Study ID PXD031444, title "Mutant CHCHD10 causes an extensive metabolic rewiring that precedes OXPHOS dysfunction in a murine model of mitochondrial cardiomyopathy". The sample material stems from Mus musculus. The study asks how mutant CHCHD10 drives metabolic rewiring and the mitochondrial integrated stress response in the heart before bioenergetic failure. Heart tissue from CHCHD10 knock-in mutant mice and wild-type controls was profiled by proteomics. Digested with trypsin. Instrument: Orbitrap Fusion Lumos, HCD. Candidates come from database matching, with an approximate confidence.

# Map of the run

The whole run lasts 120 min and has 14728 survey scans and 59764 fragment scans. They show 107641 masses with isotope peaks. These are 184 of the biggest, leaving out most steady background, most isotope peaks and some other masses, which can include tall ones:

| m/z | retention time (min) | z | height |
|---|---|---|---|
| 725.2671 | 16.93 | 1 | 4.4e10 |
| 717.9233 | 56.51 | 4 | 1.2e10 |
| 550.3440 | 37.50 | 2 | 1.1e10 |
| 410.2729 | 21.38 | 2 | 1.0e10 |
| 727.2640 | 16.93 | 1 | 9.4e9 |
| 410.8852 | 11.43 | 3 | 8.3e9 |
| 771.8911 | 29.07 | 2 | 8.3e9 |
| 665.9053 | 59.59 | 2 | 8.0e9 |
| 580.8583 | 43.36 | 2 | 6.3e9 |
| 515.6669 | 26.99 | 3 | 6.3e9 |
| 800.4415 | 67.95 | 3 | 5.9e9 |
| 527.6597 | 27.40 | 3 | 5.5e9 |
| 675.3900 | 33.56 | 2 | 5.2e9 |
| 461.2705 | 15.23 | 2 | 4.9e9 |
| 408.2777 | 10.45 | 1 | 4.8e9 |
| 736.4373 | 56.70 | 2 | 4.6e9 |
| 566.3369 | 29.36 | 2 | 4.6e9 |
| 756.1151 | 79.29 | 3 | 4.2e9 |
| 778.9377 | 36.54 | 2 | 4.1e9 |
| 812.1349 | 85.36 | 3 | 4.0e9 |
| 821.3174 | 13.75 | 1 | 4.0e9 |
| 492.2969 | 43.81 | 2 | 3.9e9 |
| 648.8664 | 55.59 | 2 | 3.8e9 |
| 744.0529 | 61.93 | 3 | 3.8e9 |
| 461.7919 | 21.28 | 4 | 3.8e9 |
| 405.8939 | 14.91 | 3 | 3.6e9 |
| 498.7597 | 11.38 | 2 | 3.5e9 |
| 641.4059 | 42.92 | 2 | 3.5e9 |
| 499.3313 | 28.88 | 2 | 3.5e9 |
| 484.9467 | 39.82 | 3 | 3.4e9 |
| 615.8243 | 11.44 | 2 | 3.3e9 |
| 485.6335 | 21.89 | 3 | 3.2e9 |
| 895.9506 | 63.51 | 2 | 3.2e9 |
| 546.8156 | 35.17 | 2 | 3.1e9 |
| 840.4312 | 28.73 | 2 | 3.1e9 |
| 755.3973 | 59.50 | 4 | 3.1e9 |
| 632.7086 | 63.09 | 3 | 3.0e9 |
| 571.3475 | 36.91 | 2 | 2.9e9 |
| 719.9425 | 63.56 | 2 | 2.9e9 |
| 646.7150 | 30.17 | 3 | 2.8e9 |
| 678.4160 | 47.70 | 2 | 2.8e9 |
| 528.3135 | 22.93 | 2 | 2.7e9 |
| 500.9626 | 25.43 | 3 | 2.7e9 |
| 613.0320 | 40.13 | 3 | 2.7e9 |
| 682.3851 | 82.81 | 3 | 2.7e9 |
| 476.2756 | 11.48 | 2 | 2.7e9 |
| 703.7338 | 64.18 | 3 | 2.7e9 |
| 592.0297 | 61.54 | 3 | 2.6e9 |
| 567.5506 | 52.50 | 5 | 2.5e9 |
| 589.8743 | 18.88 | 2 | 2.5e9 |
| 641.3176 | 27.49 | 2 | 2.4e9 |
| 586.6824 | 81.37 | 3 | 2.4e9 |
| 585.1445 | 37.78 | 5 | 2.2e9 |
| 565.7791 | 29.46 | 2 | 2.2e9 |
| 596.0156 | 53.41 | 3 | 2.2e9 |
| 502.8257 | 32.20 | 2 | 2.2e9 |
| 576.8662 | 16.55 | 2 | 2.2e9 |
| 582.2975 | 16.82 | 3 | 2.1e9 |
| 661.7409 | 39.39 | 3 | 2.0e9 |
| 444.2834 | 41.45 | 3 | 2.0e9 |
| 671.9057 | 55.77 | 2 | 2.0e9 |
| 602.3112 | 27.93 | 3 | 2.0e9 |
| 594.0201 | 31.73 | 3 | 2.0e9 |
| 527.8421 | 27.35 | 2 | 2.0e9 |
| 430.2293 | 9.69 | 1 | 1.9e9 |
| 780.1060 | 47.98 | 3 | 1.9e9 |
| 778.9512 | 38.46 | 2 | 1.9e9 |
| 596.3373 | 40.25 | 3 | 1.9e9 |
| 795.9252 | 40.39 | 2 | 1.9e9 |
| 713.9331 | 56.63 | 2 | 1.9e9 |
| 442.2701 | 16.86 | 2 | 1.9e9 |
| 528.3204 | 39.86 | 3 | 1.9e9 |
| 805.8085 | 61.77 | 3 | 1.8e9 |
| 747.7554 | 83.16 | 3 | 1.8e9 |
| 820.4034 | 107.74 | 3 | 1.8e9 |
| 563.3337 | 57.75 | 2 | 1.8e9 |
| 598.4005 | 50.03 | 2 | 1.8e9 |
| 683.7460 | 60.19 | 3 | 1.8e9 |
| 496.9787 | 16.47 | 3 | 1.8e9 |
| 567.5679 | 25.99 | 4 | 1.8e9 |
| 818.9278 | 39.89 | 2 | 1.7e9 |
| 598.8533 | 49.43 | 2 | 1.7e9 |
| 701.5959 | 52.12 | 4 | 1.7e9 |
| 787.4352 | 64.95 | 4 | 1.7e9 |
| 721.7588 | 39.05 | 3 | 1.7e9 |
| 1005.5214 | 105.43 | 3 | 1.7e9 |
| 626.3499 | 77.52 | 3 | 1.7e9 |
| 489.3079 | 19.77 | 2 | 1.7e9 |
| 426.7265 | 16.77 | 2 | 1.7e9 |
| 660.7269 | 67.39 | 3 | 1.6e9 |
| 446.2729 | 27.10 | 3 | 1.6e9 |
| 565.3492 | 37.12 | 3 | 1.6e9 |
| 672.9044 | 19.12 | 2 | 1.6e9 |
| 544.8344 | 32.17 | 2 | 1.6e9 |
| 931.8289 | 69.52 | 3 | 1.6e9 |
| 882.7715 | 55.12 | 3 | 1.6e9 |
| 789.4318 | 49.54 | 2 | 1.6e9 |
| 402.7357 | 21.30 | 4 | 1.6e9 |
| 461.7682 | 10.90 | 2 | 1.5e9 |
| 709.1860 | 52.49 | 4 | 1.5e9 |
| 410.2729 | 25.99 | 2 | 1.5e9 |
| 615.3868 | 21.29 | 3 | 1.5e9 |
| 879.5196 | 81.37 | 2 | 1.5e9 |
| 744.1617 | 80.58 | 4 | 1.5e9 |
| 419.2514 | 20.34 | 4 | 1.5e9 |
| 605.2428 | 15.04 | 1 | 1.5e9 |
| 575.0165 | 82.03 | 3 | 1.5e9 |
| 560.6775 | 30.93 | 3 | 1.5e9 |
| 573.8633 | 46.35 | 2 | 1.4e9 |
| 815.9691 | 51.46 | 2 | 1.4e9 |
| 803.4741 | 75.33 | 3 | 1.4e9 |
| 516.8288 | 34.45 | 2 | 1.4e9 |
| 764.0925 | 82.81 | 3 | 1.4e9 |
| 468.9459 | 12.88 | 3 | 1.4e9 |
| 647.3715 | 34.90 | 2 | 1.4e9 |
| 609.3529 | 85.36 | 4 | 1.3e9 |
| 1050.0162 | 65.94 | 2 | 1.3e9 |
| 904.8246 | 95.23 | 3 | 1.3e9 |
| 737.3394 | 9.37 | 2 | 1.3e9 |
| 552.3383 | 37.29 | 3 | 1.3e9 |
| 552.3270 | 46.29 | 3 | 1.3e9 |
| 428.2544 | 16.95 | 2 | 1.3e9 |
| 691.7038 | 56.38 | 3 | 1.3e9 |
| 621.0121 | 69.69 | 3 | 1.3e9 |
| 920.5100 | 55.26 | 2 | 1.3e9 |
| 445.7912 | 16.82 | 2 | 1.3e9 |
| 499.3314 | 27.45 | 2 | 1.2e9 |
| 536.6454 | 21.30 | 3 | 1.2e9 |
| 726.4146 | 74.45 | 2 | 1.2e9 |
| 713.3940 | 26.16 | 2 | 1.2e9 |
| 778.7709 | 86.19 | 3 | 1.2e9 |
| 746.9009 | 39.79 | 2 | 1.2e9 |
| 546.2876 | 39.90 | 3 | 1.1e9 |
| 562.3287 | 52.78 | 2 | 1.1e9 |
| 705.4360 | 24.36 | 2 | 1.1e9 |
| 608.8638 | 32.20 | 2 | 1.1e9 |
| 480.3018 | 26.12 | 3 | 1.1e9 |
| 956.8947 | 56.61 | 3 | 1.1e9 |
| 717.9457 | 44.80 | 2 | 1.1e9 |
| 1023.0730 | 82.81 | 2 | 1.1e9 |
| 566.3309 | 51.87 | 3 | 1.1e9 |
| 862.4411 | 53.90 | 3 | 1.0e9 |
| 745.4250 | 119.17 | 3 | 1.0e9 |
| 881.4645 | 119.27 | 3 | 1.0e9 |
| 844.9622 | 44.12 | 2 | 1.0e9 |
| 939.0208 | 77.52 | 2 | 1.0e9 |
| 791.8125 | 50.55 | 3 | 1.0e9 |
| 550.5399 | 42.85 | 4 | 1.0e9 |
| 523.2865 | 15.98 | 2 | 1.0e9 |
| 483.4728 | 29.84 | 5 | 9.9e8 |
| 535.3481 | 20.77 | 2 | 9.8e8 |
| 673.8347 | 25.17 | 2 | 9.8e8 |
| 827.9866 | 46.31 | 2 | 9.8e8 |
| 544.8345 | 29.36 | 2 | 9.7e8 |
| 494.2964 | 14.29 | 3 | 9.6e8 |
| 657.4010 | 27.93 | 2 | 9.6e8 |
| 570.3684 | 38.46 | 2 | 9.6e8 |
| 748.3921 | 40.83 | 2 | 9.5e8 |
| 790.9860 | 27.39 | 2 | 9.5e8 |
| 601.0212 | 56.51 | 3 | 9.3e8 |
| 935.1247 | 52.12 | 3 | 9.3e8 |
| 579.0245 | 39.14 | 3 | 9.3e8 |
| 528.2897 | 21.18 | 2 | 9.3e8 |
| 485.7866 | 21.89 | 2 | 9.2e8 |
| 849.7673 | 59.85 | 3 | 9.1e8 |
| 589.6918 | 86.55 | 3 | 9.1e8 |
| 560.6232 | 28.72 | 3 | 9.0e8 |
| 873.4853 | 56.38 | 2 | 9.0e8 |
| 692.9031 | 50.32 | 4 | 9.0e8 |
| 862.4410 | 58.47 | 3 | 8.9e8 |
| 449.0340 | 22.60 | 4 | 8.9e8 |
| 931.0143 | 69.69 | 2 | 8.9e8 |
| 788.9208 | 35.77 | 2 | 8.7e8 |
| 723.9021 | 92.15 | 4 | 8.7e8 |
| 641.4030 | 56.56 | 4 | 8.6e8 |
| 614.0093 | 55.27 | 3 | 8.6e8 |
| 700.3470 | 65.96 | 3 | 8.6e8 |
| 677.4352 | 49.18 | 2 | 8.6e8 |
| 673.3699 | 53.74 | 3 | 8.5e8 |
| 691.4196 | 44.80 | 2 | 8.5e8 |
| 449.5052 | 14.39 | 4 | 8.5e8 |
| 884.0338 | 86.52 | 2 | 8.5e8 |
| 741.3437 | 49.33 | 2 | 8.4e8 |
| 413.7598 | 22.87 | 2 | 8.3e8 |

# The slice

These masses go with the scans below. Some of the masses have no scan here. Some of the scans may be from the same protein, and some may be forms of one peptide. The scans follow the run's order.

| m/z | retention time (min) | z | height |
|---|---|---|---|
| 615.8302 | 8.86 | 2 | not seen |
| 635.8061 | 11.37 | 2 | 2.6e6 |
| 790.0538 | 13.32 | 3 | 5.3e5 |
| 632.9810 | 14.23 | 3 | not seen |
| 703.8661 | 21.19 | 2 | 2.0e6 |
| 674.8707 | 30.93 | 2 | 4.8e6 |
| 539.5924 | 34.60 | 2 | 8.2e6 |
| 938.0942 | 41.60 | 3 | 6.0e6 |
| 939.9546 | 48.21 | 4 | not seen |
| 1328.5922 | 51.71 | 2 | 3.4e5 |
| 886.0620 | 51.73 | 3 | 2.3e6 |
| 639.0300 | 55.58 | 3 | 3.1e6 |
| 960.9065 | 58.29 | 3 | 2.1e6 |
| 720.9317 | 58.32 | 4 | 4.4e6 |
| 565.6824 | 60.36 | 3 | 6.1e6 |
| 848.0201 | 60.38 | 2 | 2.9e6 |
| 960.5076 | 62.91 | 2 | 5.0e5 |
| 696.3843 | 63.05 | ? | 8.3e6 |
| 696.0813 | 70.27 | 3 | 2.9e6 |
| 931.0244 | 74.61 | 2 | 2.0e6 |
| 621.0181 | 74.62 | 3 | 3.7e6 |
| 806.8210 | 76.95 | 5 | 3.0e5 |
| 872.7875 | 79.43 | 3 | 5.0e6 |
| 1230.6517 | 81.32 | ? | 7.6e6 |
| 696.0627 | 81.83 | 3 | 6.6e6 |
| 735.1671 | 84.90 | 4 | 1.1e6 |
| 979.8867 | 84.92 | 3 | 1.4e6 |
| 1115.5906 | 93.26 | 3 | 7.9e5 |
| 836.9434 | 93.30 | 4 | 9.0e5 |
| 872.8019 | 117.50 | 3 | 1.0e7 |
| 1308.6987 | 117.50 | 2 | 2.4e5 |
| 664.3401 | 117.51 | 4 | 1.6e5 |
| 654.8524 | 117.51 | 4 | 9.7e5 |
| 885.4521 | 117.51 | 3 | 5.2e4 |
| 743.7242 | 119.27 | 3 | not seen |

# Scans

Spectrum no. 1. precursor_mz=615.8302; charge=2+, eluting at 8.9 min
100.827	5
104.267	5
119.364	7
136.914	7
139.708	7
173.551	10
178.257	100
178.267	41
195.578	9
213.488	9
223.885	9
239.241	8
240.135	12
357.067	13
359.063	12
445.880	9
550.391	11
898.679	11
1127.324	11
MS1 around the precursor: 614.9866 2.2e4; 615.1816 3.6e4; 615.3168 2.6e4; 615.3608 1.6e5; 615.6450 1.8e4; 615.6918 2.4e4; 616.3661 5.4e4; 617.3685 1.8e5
Identified fragments: none
Sequences that fit: not identified

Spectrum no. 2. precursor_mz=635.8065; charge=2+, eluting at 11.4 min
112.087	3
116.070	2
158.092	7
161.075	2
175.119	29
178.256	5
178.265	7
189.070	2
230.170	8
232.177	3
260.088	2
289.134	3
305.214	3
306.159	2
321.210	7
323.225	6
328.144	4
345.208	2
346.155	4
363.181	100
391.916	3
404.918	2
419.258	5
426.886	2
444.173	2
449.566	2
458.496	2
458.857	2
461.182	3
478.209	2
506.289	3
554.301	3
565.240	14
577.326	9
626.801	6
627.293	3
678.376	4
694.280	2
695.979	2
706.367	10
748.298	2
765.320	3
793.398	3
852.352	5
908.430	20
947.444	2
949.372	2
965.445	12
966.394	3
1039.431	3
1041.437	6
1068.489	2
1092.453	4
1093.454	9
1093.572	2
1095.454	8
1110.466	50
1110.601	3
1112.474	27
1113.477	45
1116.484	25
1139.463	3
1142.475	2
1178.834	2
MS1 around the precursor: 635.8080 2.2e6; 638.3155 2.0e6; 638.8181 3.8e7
Identified fragments: imm R-NH3 = 112.09, y1-NH3 = 158.09, GM-CO internal = 161.08, y1 = 175.12, GM internal = 189.07, SDG internal = 260.09, y2-NH3 = 289.13, tag ion = 305.21, y2 = 306.16, y3-NH3 = 346.16, y3 = 363.18, b1 = 419.26, y4-NH3 = 461.18, y4 = 478.21, b2 = 506.29, y5 = 565.24, b3 = 577.33, prec-H2O++ = 626.80, prec-NH3++ = 627.29, a4 = 678.38, y6 = 694.28, b4 = 706.37, y7-NH3 = 748.30, y7 = 765.32, b5 = 793.40, y8 = 852.35, b6 = 908.43, b7-H2O = 947.44, b7 = 965.45
Sequences that fit:
1) [+304.2071]-NSAESDGMR	0.99
Protein: Xaa-Pro aminopeptidase 1 (Xpnpep1, Q6P1B1)

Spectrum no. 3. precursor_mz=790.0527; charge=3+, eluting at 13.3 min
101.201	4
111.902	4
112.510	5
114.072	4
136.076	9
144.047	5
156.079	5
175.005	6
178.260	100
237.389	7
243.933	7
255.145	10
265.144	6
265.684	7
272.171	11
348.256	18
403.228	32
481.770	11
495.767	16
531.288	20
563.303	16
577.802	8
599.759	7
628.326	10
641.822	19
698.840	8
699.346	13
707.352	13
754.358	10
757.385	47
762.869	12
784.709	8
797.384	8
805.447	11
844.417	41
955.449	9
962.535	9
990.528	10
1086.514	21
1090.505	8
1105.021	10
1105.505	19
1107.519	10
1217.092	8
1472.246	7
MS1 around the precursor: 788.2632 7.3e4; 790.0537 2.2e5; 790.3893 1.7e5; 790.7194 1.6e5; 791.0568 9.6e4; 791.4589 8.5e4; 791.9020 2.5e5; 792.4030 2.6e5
Identified fragments: imm Y = 136.08, y2-NH3 = 255.15, y2 = 272.17, b5++ = 403.23, b7++ = 495.77, y5 = 531.29, b9++ = 641.82, b10++ = 698.84, b10++ isotope = 699.35, b11-NH3++ = 754.36, y7 = 757.39, b11++ = 762.87, b12-H2O++ = 797.38, b5 = 805.45, y8 = 844.42, y9-NH3 = 955.45, a7 = 962.54, b7 = 990.53, y10 = 1086.51
Sequences that fit:
1) [+304.2071]-RAASDGQYENQSPEATSPR	0.90
Protein: Tensin-1 (Tns1, E9Q0S6)

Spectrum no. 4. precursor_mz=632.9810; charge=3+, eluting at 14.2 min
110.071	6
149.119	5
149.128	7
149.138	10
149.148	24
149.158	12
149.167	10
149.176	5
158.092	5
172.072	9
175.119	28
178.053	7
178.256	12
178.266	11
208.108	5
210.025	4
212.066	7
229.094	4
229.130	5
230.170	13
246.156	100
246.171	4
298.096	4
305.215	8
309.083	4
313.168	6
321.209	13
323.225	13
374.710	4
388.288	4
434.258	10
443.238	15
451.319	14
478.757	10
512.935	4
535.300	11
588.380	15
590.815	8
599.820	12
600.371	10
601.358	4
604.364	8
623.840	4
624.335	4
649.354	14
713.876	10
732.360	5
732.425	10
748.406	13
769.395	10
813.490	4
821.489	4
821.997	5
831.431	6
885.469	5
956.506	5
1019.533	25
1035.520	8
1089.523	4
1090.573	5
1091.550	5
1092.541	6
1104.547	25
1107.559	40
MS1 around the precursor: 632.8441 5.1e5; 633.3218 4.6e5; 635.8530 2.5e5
Identified fragments: imm H = 110.07, b2 = 172.07, b3-NH3 = 212.07, b3 = 229.09, tag ion = 305.22, y3++ = 374.71, y4++ = 443.24, y1 = 451.32, y5++ = 478.76, y6++ = 535.30, y2 = 588.38, y7-H2O++ = 590.82, y7++ = 599.82, y8++ = 649.35, y9++ = 713.88, y3 = 748.41, y10-NH3++ = 769.40, y4 = 885.47, y5 = 956.51
Sequences that fit:
1) NGGNQEVEIAHC[+57.0215]HK[+304.2071]	0.99
Protein: cAMP-dependent protein kinase type II-alpha regulatory subunit (Prkar2a, P12367)

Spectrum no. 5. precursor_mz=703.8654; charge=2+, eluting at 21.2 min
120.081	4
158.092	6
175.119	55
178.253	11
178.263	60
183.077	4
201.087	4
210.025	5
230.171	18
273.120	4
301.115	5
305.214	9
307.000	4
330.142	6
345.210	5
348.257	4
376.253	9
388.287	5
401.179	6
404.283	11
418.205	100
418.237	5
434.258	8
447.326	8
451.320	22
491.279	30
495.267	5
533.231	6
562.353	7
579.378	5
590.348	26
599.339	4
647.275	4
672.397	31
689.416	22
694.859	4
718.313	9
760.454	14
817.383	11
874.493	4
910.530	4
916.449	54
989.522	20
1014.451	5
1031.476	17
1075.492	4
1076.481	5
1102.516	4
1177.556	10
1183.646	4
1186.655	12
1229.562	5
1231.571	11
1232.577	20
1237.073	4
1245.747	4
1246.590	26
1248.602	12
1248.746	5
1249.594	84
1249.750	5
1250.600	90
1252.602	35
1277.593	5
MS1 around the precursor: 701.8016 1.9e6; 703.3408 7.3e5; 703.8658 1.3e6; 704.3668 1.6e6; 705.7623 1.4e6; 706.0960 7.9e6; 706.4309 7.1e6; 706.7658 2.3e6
Identified fragments: y1-NH3 = 158.09, y1 = 175.12, y2-NH3 = 273.12, AND internal = 301.12, tag ion = 305.21, y3-NH3 = 330.14, a1 = 348.26, b1 = 376.25, y4-NH3 = 401.18, y4 = 418.21, b2 = 491.28, y5 = 533.23, a3 = 562.35, b3 = 590.35, y6 = 647.28, b4 = 689.42, prec-H2O++ = 694.86, y7 = 718.31, b5 = 760.45, y8 = 817.38, b6 = 874.49, y9 = 916.45, b7 = 989.52, y10-NH3 = 1014.45, y10 = 1031.48
Sequences that fit:
1) [+304.2071]-ADVVANDAGDR	0.99
Protein: Heat shock 70 kDa protein 14 (Hspa14, Q99M31)

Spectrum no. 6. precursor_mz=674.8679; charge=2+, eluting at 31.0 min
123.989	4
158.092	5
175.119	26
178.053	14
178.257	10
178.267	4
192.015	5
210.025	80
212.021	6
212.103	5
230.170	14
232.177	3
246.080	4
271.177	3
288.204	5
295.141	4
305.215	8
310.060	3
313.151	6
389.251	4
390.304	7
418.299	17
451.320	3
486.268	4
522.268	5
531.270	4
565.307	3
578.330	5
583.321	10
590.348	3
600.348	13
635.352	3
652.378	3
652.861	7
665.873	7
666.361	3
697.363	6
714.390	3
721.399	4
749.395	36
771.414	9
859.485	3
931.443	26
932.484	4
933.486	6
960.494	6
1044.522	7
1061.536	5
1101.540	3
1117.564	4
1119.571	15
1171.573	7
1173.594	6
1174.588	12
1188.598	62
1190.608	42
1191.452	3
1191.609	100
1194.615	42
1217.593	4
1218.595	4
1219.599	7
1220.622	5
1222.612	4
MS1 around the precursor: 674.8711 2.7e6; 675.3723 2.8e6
Identified fragments: y1-NH3 = 158.09, y1 = 175.12, y2-NH3 = 271.18, y2 = 288.20, PNT-H2O internal = 295.14, tag ion = 305.22, PNT internal = 313.15, y3 = 389.25, a1 = 390.30, b1 = 418.30, y4-NH3 = 486.27, b2 = 578.33, y5-NH3 = 583.32, y5 = 600.35, b3 = 635.35, prec-NH3++ = 666.36, y6-NH3 = 697.36, y6 = 714.39, a4 = 721.40, b4 = 749.40, y7 = 771.41, y8 = 931.44, b6 = 960.49, b7 = 1061.54
Sequences that fit:
1) [+304.2071]-LC[+57.0215]GNPNTLR	0.90
Protein: Tubulin-specific chaperone C (Tbcc, Q8VCN9)

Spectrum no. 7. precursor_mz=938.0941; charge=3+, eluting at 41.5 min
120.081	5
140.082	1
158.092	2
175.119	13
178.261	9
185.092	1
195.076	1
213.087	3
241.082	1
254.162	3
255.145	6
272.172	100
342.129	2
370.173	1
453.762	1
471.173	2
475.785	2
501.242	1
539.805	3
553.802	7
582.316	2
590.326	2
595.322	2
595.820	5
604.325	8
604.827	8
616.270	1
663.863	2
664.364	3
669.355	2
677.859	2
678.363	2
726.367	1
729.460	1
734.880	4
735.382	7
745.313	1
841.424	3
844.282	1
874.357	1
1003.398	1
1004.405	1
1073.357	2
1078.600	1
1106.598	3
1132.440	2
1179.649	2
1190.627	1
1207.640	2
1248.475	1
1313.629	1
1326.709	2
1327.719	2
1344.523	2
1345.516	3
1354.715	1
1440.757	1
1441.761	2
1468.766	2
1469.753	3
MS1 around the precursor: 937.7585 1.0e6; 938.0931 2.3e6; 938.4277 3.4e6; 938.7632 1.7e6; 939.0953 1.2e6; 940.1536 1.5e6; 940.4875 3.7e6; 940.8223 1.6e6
Identified fragments: imm F = 120.08, y1-NH3 = 158.09, y1 = 175.12, PD-CO internal = 185.09, PD internal = 213.09, y2-H2O = 254.16, y2-NH3 = 255.15, y2 = 272.17, PDE internal = 342.13, y3-NH3 = 370.17, b5++ = 453.76, PDEE internal = 471.17, y4 = 501.24, b7++ = 553.80, b8-H2O++ = 595.32, b8++ = 604.33, b8++ isotope = 604.83, y5 = 616.27, b9++ = 677.86, b9++ isotope = 678.36, b10-NH3++ = 726.37, b4-NH3 = 729.46, b10++ = 734.88, b10++ isotope = 735.38, y6 = 745.31, y7 = 874.36, y8 = 1003.40, y8 isotope = 1004.41, a7 = 1078.60, b7 = 1106.60, y9 = 1132.44, a8 = 1179.65, b8-NH3 = 1190.63, b8 = 1207.64, y11 = 1344.52, y11 isotope = 1345.52, b9 = 1354.72, a10 = 1440.76, b10 = 1468.77
Sequences that fit:
1) [+304.2071]-RVSVC[+57.0215]AETFNPDEEEEDNDPR	0.99
Protein: cAMP-dependent protein kinase type II-alpha regulatory subunit (Prkar2a, P12367)

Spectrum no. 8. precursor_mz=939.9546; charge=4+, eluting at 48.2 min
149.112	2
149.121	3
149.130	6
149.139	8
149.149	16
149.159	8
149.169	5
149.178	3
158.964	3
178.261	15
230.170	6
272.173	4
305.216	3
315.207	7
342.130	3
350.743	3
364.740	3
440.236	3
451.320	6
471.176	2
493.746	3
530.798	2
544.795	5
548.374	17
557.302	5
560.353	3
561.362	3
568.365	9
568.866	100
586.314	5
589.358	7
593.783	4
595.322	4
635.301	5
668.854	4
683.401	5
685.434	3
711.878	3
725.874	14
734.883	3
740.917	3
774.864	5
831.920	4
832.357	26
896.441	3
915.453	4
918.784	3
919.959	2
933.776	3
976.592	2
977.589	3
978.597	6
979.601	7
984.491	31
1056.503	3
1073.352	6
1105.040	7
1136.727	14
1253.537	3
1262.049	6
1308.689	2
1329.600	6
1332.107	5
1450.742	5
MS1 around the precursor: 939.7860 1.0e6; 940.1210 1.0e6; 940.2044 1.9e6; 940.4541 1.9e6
Identified fragments: tag ion = 305.22, b3-H3PO4++ = 315.21, PDE internal = 342.13, b4-H3PO4++ = 364.74, y1 = 451.32, PDEE internal = 471.18, b5++ = 493.75, b7-H3PO4++ = 544.80, y2 = 548.37, y7-NH3++ = 560.35, y7++ = 568.87, PRVVH internal = 589.36, b7++ = 593.78, b8-H3PO4++ = 595.32, b8-H2O++ = 635.30, b9-H3PO4++ = 668.85, y9++ = 683.40, y3 = 685.43, b10-H3PO4++ = 725.87, y10++ = 740.92, b10++ = 774.86, b12-H3PO4++ = 831.92, b13-H3PO4++ = 896.44, prec-H3PO4++++ = 915.45, y15++ = 1056.50, y16++ = 1105.04, y7 = 1136.73, b18++ = 1253.54, b19-H3PO4++ = 1262.05, b10-H3PO4 = 1450.74
Sequences that fit:
1) [+304.2071]-RVS[+79.9663]VC[+57.0215]AETFNPDEEEEDNDPRVVHPK[+304.2071]	0.95
Protein: cAMP-dependent protein kinase type II-alpha regulatory subunit (Prkar2a, P12367)

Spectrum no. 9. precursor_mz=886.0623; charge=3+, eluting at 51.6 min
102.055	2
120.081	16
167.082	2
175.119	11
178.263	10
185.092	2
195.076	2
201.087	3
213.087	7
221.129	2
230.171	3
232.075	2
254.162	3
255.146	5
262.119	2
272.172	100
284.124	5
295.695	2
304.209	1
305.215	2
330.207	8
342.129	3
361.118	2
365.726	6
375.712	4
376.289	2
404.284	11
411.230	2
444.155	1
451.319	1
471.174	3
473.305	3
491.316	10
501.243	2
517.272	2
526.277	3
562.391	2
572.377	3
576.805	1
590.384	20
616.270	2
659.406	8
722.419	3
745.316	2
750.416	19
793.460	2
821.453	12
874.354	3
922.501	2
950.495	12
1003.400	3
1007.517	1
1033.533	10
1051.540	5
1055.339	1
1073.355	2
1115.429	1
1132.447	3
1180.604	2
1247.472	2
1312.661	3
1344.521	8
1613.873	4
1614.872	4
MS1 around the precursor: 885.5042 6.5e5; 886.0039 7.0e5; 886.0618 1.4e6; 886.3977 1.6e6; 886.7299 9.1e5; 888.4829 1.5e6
Against scan 7, this peptide measures about 156.10 Da lighter. The peaks in common include scan 7's y2, y4, y5, y6, y7, y8, y9 and y11. Shifted by that mass: that scan's b7 to 950.50 (b6 here), b8 to 1051.54 (b7 here), b10 to 1312.66 (b9 here).
Identified fragments: imm E = 102.06, imm F = 120.08, y1 = 175.12, PD-CO internal = 185.09, AE internal = 201.09, PD internal = 213.09, C[+57.0215]A internal = 232.08, y2-H2O = 254.16, y2-NH3 = 255.15, FN internal = 262.12, y2 = 272.17, tag ion = 305.22, PDE internal = 342.13, C[+57.0215]AE internal = 361.12, a1 = 376.29, b1 = 404.28, PDEE internal = 471.17, b2-H2O = 473.31, b2 = 491.32, y4 = 501.24, a3 = 562.39, b3-H2O = 572.38, b3 = 590.38, y5 = 616.27, a4 = 722.42, y6 = 745.32, b4 = 750.42, a5 = 793.46, b5 = 821.45, y7 = 874.35, a6 = 922.50, b6 = 950.50, y8 = 1003.40, b7-H2O = 1033.53, b7 = 1051.54, y9 = 1132.45, b8-H2O = 1180.60, y10 = 1247.47, b9 = 1312.66, y11 = 1344.52
Sequences that fit:
1) [+304.2071]-VSVC[+57.0215]AETFNPDEEEEDNDPR	0.99
Protein: cAMP-dependent protein kinase type II-alpha regulatory subunit (Prkar2a, P12367)

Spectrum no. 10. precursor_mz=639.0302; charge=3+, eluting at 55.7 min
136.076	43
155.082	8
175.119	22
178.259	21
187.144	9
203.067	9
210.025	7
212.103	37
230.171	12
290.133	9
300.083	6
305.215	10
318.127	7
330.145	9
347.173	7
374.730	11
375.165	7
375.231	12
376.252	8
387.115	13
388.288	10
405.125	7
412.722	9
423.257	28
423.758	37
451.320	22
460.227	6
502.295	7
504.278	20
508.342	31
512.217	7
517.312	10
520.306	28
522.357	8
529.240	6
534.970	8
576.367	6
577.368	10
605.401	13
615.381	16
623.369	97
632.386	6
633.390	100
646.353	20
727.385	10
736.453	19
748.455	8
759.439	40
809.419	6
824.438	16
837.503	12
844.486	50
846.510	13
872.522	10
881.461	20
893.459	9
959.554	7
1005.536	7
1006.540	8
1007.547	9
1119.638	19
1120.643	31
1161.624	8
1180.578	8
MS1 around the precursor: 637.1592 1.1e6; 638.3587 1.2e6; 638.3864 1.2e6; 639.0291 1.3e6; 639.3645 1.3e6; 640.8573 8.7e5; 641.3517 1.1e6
Identified fragments: imm Y = 136.08, PN internal = 212.10, tag ion = 305.22, PNY internal = 375.17, b1 = 376.25, y1 = 451.32, b3-H2O = 502.30, y2 = 508.34, b3 = 520.31, b4-H2O = 615.38, y3 = 623.37, b4 = 633.39, y4 = 736.45, y5 = 837.50, b6 = 844.49, b7 = 1007.55, b9-H2O = 1161.62
Sequences that fit:
1) [+304.2071]-AGSLPNYATIN[+0.9840]GK[+304.2071]	0.99
Protein: Tensin-1 (Tns1, E9Q0S6)

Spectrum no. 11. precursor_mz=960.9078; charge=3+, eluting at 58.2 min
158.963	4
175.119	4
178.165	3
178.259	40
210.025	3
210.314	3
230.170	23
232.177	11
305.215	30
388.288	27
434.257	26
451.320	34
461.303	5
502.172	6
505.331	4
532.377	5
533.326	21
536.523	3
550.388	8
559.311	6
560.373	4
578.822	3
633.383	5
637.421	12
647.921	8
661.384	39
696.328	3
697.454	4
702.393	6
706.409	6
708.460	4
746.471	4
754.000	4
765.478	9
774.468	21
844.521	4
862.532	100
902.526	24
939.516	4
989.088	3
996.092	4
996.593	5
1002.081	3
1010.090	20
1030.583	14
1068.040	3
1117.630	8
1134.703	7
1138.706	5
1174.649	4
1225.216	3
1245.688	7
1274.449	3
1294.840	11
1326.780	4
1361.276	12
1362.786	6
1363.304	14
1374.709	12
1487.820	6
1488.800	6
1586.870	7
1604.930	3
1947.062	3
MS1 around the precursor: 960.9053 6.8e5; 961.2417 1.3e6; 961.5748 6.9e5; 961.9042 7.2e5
Identified fragments: tag ion = 305.22, b1 = 434.26, y1 = 451.32, a2 = 505.33, y2-H2O = 532.38, b2 = 533.33, y2 = 550.39, y3 = 637.42, y7++ = 647.92, b3 = 661.38, y8++ = 697.45, y4 = 708.46, a4 = 746.47, y9++ = 754.00, y5 = 765.48, b4 = 774.47, y6-H2O = 844.52, y6 = 862.53, b5 = 902.53, b13++ = 1010.09, b6 = 1030.58, b8 = 1174.65, y7 = 1294.84, b10 = 1374.71, b12 = 1586.87
Sequences that fit:
1) [+304.2071]-EVQLQQSGAELVK[+304.2071]PGASVK[+304.2071]	0.99
Protein: Igh protein (Igh, Q58E61)

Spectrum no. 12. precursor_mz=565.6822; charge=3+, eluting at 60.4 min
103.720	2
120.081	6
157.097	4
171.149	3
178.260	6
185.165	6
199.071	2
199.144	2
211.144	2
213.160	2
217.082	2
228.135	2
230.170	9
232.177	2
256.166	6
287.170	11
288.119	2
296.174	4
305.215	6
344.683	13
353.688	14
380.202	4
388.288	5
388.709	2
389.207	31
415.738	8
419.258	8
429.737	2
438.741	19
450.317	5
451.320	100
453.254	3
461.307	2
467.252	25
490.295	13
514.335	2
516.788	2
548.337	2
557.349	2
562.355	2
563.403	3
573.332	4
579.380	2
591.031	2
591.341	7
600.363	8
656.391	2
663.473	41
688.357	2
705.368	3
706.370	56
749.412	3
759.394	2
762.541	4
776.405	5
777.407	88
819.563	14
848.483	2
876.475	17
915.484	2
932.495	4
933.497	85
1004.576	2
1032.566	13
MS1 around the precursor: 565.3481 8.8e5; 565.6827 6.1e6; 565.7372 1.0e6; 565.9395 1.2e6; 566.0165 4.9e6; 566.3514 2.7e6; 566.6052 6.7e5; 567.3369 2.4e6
Identified fragments: VG internal = 157.10, VV-CO internal = 171.15, VL-CO internal = 185.17, TD-H2O internal = 199.07, VV internal = 199.14, VL internal = 213.16, TD internal = 217.08, AVG internal = 228.14, VGV internal = 256.17, ATD internal = 288.12, tag ion = 305.22, b1 = 419.26, y1 = 451.32, b2 = 490.30, b3-H2O = 573.33, b3 = 591.34, y3 = 663.47, b4-H2O = 688.36, b4 = 706.37, a5 = 749.41, b5-H2O = 759.39, y4 = 762.54, b5 = 777.41, y5 = 819.56, a6 = 848.48, b6 = 876.48, b7-H2O = 915.48, b7 = 933.50, a8 = 1004.58, b8 = 1032.57
Sequences that fit:
1) [+304.2071]-NATDAVGVVLK[+304.2071]	0.99
Protein: Small ribosomal subunit protein mS29 (Dap3, Q9ER88)

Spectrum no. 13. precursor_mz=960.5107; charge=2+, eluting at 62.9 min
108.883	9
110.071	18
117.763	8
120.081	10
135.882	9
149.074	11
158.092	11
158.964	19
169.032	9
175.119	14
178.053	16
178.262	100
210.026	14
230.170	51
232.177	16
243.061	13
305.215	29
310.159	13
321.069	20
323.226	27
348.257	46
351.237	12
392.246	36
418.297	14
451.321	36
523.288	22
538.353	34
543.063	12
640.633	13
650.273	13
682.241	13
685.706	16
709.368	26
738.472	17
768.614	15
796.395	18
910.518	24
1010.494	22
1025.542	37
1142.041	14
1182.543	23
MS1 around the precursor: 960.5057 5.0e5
Identified fragments: tag ion = 305.22, b1 = 392.25, y1 = 451.32, b2 = 523.29, y2 = 538.35, b3 = 709.37, y4 = 738.47, b4 = 796.40, y6 = 910.52, b6 = 1010.49, y7 = 1025.54, b8 = 1182.54
Sequences that fit:
1) [+304.2071]-SMWSVN[+0.9840]GDSISK[+304.2071]	0.99
Protein: Synaptojanin-1 (Synj1, Q8CHC4)

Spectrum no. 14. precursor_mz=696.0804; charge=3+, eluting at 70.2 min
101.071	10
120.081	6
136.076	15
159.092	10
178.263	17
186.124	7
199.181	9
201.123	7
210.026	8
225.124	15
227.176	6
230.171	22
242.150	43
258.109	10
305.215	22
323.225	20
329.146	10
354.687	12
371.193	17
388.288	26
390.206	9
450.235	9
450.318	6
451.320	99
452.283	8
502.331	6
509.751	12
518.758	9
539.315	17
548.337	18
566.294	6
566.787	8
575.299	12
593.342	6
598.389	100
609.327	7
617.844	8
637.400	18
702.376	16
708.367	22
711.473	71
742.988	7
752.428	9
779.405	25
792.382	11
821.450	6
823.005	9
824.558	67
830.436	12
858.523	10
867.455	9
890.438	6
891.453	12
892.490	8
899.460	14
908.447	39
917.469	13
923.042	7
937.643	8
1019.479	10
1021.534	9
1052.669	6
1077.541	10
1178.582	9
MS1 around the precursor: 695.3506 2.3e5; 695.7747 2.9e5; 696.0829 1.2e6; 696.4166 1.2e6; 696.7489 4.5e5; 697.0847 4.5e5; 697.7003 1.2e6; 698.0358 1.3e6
Identified fragments: imm Q = 101.07, imm F = 120.08, IL-CO internal = 199.18, b2-NH3 = 225.12, IL internal = 227.18, b2 = 242.15, QE internal = 258.11, tag ion = 305.22, QEA internal = 329.15, b3 = 371.19, y1 = 451.32, K[+304.2071]D internal = 548.34, b7-H2O++ = 566.29, b7-NH3++ = 566.79, b7++ = 575.30, C[+57.0215]K[+304.2071] internal = 593.34, y2 = 598.39, C[+57.0215]K[+304.2071]D internal = 708.37, y3 = 711.47, y7++ = 742.99, AC[+57.0215]K[+304.2071]D internal = 779.41, C[+57.0215]K[+304.2071]DI internal = 821.45, y8++ = 823.01, y4 = 824.56, y9++ = 858.52, y10++ = 923.04, y5 = 937.64, y6 = 1052.67
Sequences that fit:
1) LQEAC[+57.0215]K[+304.2071]DILLFK[+304.2071]	0.99
Protein: cAMP-dependent protein kinase type II-alpha regulatory subunit (Prkar2a, P12367) (or a close relative)

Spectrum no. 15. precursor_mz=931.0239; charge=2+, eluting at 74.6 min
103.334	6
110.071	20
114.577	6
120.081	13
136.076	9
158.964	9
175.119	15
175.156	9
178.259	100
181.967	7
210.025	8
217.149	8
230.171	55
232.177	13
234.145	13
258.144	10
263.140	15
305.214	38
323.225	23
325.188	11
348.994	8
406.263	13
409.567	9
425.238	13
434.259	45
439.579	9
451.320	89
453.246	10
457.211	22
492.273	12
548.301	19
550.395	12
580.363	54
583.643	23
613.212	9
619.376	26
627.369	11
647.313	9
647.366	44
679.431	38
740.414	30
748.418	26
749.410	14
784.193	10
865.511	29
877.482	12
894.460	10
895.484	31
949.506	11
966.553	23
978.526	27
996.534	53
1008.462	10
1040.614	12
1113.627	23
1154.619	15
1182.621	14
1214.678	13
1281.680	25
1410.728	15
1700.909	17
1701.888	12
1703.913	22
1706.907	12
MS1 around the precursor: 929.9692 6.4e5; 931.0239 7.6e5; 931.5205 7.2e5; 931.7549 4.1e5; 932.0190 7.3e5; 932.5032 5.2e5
Identified fragments: imm F = 120.08, GVT internal = 258.14, tag ion = 305.21, a1 = 406.26, b1 = 434.26, y1 = 451.32, b3 = 548.30, y2 = 580.36, a4 = 619.38, b4 = 647.37, y3 = 679.43, b5 = 748.42, y4 = 865.51, b6-H2O = 877.48, b6 = 895.48, y5 = 966.55, b7-H2O = 978.53, b7 = 996.53, y6 = 1113.63, a8 = 1154.62, b8 = 1182.62, y7 = 1214.68, b9 = 1281.68, b10 = 1410.73
Sequences that fit:
1) [+304.2071]-EGGVTFTWVEK[+304.2071]	0.99
Protein: Signal transducer and activator of transcription 3 (Stat3, P42227)

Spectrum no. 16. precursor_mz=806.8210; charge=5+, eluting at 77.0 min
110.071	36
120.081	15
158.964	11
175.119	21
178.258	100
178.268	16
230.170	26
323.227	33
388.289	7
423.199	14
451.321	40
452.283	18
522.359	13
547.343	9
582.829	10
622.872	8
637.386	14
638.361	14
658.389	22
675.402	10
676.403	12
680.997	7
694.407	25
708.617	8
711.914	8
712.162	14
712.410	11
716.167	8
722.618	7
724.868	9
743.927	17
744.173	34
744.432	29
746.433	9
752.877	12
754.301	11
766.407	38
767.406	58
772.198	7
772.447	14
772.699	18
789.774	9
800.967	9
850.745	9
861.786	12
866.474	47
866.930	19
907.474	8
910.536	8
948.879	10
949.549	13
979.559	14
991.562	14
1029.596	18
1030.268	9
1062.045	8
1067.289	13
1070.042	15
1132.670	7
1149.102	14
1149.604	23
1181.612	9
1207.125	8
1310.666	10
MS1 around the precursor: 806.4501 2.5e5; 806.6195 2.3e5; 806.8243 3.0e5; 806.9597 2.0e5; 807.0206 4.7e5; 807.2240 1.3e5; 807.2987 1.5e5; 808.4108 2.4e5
Identified fragments: none
Sequences that fit: unassigned

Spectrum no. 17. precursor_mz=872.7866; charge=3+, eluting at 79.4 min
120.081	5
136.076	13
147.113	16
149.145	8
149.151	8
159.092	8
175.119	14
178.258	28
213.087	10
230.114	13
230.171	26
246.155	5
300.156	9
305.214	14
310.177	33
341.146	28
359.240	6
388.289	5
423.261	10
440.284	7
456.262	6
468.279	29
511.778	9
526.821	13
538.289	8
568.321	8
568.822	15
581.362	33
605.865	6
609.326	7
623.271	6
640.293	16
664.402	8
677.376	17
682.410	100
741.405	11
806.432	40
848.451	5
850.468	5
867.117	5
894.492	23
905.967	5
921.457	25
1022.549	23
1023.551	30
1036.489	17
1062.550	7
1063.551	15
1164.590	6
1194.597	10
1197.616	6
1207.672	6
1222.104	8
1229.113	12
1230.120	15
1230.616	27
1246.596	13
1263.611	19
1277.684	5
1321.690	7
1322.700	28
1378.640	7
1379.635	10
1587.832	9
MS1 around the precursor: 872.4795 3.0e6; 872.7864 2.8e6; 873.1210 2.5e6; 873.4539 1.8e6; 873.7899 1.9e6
Identified fragments: imm F = 120.08, imm W = 159.09, y1 = 175.12, y2 = 246.16, tag ion = 305.21, y3 = 359.24, b4++ = 526.82, b6++ = 677.38, b7++ = 741.41, y6 = 806.43, b9++ = 848.45, prec-NH3+++ = 867.12, b10++ = 905.97, y7 = 921.46, y8 = 1036.49, y10-NH3 = 1246.60, y10 = 1263.61, y11 = 1378.64, y11 isotope = 1379.64
Sequences that fit:
1) [+304.2071]-SK[+304.2071]NNWDQVDDFNWLAR	0.99
Protein: Tubulin-specific chaperone C (Tbcc, Q8VCN9)

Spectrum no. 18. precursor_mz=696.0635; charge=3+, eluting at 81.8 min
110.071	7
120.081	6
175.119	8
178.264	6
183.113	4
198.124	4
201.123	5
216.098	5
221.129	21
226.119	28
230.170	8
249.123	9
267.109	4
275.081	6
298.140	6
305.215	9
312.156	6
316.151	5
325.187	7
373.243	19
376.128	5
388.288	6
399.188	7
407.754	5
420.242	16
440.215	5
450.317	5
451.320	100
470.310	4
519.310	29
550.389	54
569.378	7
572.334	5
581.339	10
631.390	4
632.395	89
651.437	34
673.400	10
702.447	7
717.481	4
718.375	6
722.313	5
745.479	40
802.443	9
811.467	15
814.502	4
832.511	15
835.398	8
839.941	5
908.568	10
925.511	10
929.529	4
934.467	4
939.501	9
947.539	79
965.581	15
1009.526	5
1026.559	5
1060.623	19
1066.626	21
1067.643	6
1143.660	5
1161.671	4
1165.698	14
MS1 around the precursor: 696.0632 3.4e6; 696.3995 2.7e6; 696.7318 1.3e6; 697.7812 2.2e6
Identified fragments: LS-H2O internal = 183.11, LS internal = 201.12, TN internal = 216.10, NC[+57.0215] internal = 275.08, LSD-H2O internal = 298.14, tag ion = 305.22, LSD internal = 316.15, TNC[+57.0215] internal = 376.13, b1 = 420.24, y1 = 451.32, b2 = 519.31, y2 = 550.39, b3 = 632.40, y3 = 651.44, a4 = 717.48, b4 = 745.48, y4 = 811.47, b5-H2O = 814.50, b5 = 832.51, y5 = 925.51, b6-H2O = 929.53, b6 = 947.54, y6-NH3 = 1009.53, y6 = 1026.56, b7 = 1060.62, b8-H2O = 1143.66, b8 = 1161.67
Sequences that fit:
1) [+304.2071]-DVLLSDLTNC[+57.0215]TVK[+304.2071]	0.99
Protein: Tubulin-specific chaperone C (Tbcc, Q8VCN9)

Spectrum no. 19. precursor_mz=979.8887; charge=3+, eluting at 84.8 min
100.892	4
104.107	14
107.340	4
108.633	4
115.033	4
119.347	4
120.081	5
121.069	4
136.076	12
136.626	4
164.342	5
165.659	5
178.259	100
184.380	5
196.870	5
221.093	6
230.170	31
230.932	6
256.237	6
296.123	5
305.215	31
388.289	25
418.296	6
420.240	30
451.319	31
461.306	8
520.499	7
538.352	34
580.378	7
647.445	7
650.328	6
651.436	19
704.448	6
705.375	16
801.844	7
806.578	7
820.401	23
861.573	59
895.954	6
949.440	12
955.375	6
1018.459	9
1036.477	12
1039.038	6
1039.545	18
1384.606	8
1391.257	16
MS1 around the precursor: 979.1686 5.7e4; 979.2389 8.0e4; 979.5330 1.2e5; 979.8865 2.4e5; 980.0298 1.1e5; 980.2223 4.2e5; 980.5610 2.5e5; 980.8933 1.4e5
Identified fragments: imm F = 120.08, imm Y = 136.08, YG internal = 221.09, tag ion = 305.22, b1 = 420.24, y1 = 451.32, y2 = 538.35, FK[+304.2071] internal = 580.38, y6++ = 647.45, y3 = 651.44, b4 = 705.38, b5 = 820.40, y5 = 861.57, b6 = 949.44, b7-H2O = 1018.46, b7 = 1036.48, b13++ = 1039.04, b10 = 1384.61
Sequences that fit:
1) [+304.2071]-DGIDDESYGQIFK[+304.2071]PIISK[+304.2071]	0.99
Protein: Histone deacetylase 2 (Hdac2, P70288)

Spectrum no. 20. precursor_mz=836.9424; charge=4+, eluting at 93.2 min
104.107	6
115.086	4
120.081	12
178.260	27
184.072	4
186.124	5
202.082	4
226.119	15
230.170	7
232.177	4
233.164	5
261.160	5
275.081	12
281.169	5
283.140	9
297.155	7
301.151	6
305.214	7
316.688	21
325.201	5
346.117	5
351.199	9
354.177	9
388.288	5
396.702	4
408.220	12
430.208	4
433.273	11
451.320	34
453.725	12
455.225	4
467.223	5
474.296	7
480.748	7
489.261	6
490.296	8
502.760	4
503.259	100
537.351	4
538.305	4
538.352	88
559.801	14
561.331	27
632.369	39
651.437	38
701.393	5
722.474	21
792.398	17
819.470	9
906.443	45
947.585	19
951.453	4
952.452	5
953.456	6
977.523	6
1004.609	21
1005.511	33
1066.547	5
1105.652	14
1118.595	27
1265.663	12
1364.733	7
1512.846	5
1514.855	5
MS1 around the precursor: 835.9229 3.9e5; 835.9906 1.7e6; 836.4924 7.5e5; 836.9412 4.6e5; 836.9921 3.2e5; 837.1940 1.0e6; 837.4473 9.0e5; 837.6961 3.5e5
Identified fragments: imm F = 120.08, NS-H2O internal = 184.07, NS internal = 202.08, PQ internal = 226.12, LF-CO internal = 233.16, LF internal = 261.16, C[+57.0215]N internal = 275.08, GPQ internal = 283.14, PQA internal = 297.16, VNS internal = 301.15, tag ion = 305.21, AC[+57.0215]N internal = 346.12, GPQA internal = 354.18, b1 = 433.27, y1 = 451.32, y6++ = 474.30, b2 = 490.30, y2 = 538.35, b3 = 561.33, b4 = 632.37, y3 = 651.44, y4 = 722.47, b5 = 792.40, b6 = 906.44, y6 = 947.59, y7 = 1004.61, b7 = 1005.51, y8 = 1105.65, b8 = 1118.60, b9 = 1265.66, b10 = 1364.73
Sequences that fit:
1) [+304.2071]-QGAAC[+57.0215]NVLFVNSVDMESLTGPQAISK[+304.2071]	0.99
Protein: Tensin-1 (Tns1, E9Q0S6)

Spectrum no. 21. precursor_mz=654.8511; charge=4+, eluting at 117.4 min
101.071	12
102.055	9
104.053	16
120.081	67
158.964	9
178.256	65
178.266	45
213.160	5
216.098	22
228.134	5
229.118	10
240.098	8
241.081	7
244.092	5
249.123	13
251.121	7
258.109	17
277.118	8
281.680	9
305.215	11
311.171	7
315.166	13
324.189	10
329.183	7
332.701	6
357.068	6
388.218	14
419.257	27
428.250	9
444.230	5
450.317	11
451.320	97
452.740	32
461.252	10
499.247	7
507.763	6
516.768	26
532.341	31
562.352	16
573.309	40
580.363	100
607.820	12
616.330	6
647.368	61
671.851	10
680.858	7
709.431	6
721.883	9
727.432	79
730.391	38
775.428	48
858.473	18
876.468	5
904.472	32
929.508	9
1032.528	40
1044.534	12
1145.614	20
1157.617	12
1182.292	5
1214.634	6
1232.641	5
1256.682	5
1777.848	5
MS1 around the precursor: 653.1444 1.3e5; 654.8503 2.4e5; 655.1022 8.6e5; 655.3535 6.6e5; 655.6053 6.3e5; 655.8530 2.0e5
Identified fragments: imm Q = 101.07, imm E = 102.06, imm M = 104.05, imm F = 120.08, VL internal = 213.16, SQ internal = 216.10, QV internal = 228.13, LD internal = 229.12, QE-H2O internal = 240.10, DQ internal = 244.09, FE-CO internal = 249.12, QE internal = 258.11, FE internal = 277.12, y2-H2O++ = 281.68, tag ion = 305.22, QLS-H2O internal = 311.17, SQV internal = 315.17, QLS internal = 329.18, b1 = 419.26, LSQV internal = 428.25, y1 = 451.32, QEQL internal = 499.25, b2 = 532.34, y2-H2O = 562.35, y2 = 580.36, b3 = 647.37, y3 = 727.43, b4 = 775.43, y4 = 858.47, b5 = 904.47, y5 = 929.51, b6 = 1032.53, y6 = 1044.53, b7 = 1145.61, y7 = 1157.62, b8-H2O = 1214.63, b8 = 1232.64, y8 = 1256.68
Sequences that fit:
1) [+304.2071]-NLDQEQLSQVLDAMFEK[+304.2071]	0.99
Protein: cAMP-dependent protein kinase type II-alpha regulatory subunit (Prkar2a, P12367)

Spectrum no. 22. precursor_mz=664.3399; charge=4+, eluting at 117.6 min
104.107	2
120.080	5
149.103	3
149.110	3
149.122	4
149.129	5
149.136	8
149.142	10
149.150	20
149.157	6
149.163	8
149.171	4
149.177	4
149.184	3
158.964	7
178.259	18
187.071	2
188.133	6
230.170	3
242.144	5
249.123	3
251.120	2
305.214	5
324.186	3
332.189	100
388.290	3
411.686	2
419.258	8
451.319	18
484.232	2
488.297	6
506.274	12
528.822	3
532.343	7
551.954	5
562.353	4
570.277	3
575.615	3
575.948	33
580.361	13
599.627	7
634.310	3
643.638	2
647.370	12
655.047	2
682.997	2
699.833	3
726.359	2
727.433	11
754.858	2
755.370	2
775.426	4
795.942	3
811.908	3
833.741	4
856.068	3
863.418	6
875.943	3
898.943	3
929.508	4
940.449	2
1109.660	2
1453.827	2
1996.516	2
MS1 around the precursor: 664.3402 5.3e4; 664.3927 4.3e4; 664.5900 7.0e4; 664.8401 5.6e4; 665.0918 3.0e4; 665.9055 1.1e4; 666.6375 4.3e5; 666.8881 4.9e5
Compared with scan 21, the neutral mass is about 37.96 Da heavier. The peaks in common include that scan's b1, b2, b3, b4, y1, y2, y3 and y5.
Identified fragments: imm F = 120.08, tag ion = 305.21, b1 = 419.26, y1 = 451.32, b2 = 532.34, y2-H2O = 562.35, y2 = 580.36, b3 = 647.37, y3 = 727.43, y10++ = 755.37, b4 = 775.43, y11++ = 811.91, y12++ = 875.94, y5 = 929.51, y13++ = 940.45
Sequences that fit:
1) [+304.2071]-NLDQEQLSQVLDAMFEK[+304.2071] and a calcium ion in place of two protons (+37.947 Da), position not fixed by the fragments	0.90
Protein: cAMP-dependent protein kinase type II-alpha regulatory subunit (Prkar2a, P12367)

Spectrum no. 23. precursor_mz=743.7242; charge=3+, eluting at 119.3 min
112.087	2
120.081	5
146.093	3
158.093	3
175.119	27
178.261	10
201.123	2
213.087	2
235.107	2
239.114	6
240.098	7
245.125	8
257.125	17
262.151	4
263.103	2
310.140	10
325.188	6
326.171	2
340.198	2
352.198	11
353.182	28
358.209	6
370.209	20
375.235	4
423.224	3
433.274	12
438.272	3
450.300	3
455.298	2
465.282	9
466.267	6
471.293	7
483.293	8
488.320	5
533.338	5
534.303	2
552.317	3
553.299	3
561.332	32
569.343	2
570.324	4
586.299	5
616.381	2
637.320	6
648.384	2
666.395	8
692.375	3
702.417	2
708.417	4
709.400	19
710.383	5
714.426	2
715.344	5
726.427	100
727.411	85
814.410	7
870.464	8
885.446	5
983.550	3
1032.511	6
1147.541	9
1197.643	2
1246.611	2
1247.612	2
Identified fragments: imm R-NH3 = 112.09, imm F = 120.08, y1-NH3 = 158.09, y1 = 175.12, PPD internal = 310.14, PDL internal = 326.17, PPDL internal = 423.22, b1 = 433.27, a2 = 533.34, b2 = 561.33, y4 = 586.30, PPDLVD internal = 637.32, y5 = 715.34, y6 = 814.41, b5 = 870.46, y7 = 885.45, b6 = 983.55, y8 = 1032.51, y9 = 1147.54, b8 = 1197.64, y10 = 1246.61, y10 isotope = 1247.61
Sequences that fit:
1) [+304.2071]-QQPPDLVDFAVEYFTR	0.99
Protein: cAMP-dependent protein kinase type II-alpha regulatory subunit (Prkar2a, P12367)

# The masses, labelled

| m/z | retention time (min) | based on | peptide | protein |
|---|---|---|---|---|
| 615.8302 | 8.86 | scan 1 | unassigned | - |
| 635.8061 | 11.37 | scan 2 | [+304.2071]-NSAESDGMR | Xpnpep1 |
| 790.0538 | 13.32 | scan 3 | [+304.2071]-RAASDGQYENQSPEATSPR | Tns1 |
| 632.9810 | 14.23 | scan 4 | NGGNQEVEIAHC[+57.0215]HK[+304.2071] | Prkar2a |
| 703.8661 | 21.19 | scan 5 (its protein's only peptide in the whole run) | [+304.2071]-ADVVANDAGDR | Hspa14 (rests on one peptide) |
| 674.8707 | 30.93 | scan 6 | [+304.2071]-LC[+57.0215]GNPNTLR | Tbcc |
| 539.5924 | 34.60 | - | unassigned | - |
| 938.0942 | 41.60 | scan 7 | [+304.2071]-RVSVC[+57.0215]AETFNPDEEEEDNDPR | Prkar2a |
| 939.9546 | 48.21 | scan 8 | [+304.2071]-RVS[+79.9663]VC[+57.0215]AETFNPDEEEEDNDPRVVHPK[+304.2071] | Prkar2a |
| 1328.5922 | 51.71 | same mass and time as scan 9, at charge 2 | [+304.2071]-VSVC[+57.0215]AETFNPDEEEEDNDPR | Prkar2a |
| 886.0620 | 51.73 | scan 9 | [+304.2071]-VSVC[+57.0215]AETFNPDEEEEDNDPR | Prkar2a |
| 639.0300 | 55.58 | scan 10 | [+304.2071]-AGSLPNYATIN[+0.9840]GK[+304.2071] | Tns1 |
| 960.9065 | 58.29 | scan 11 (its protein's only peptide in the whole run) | [+304.2071]-EVQLQQSGAELVK[+304.2071]PGASVK[+304.2071] | Igh (rests on one peptide) |
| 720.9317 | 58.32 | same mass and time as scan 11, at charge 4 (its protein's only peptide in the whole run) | [+304.2071]-EVQLQQSGAELVK[+304.2071]PGASVK[+304.2071] | Igh (rests on one peptide) |
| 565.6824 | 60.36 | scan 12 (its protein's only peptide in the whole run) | [+304.2071]-NATDAVGVVLK[+304.2071] | Dap3 (rests on one peptide) |
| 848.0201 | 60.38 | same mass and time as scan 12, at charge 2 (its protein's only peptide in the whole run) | [+304.2071]-NATDAVGVVLK[+304.2071] | Dap3 (rests on one peptide) |
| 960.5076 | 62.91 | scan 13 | [+304.2071]-SMWSVN[+0.9840]GDSISK[+304.2071] | Synj1 |
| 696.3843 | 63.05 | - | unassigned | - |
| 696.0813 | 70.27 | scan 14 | LQEAC[+57.0215]K[+304.2071]DILLFK[+304.2071] | Prkar2a (or a close relative) |
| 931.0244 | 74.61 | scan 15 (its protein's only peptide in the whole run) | [+304.2071]-EGGVTFTWVEK[+304.2071] | Stat3 (rests on one peptide) |
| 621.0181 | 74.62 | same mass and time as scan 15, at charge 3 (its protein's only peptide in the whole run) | [+304.2071]-EGGVTFTWVEK[+304.2071] | Stat3 (rests on one peptide) |
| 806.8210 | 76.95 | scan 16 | unassigned | - |
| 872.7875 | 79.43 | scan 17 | [+304.2071]-SK[+304.2071]NNWDQVDDFNWLAR | Tbcc |
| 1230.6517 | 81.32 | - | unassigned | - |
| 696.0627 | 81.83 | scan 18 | [+304.2071]-DVLLSDLTNC[+57.0215]TVK[+304.2071] | Tbcc |
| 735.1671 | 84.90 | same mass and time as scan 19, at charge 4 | [+304.2071]-DGIDDESYGQIFK[+304.2071]PIISK[+304.2071] | Hdac2 |
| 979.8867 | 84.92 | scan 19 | [+304.2071]-DGIDDESYGQIFK[+304.2071]PIISK[+304.2071] | Hdac2 |
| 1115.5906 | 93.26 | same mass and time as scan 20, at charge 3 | [+304.2071]-QGAAC[+57.0215]NVLFVNSVDMESLTGPQAISK[+304.2071] | Tns1 |
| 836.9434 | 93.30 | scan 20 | [+304.2071]-QGAAC[+57.0215]NVLFVNSVDMESLTGPQAISK[+304.2071] | Tns1 |
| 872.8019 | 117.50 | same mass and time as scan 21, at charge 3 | [+304.2071]-NLDQEQLSQVLDAMFEK[+304.2071] | Prkar2a |
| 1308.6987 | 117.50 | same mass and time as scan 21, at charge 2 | [+304.2071]-NLDQEQLSQVLDAMFEK[+304.2071] | Prkar2a |
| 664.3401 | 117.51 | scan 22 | [+304.2071]-NLDQEQLSQVLDAMFEK[+304.2071] with a calcium ion in place of two protons (+37.947 Da); the site is not settled | Prkar2a |
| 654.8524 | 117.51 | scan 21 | [+304.2071]-NLDQEQLSQVLDAMFEK[+304.2071] | Prkar2a |
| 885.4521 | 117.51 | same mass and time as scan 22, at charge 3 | [+304.2071]-NLDQEQLSQVLDAMFEK[+304.2071] with a calcium ion in place of two protons (+37.947 Da) (unlocalised) | Prkar2a |
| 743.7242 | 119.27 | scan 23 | [+304.2071]-QQPPDLVDFAVEYFTR | Prkar2a |

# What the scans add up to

- Scans 3, 10 and 20: 3 peptides of Tensin-1 (Tns1, E9Q0S6). These scans cover residues 1051-1069, 1552-1564 and 1748-1773 of its 1888 residues.
- Scans 4, 7, 8, 9, 14, 21, 22 and 23: 7 peptides of cAMP-dependent protein kinase type II-alpha regulatory subunit (Prkar2a, P12367). These scans cover residues 23-38, 94-119, 127-155 and 316-329 of its 401 residues. 1 of the peptides could also come from a close relative.
- Scans 6, 17 and 18: 3 peptides of Tubulin-specific chaperone C (Tbcc, Q8VCN9). These scans cover residues 200-221 and 306-321 of its 341 residues.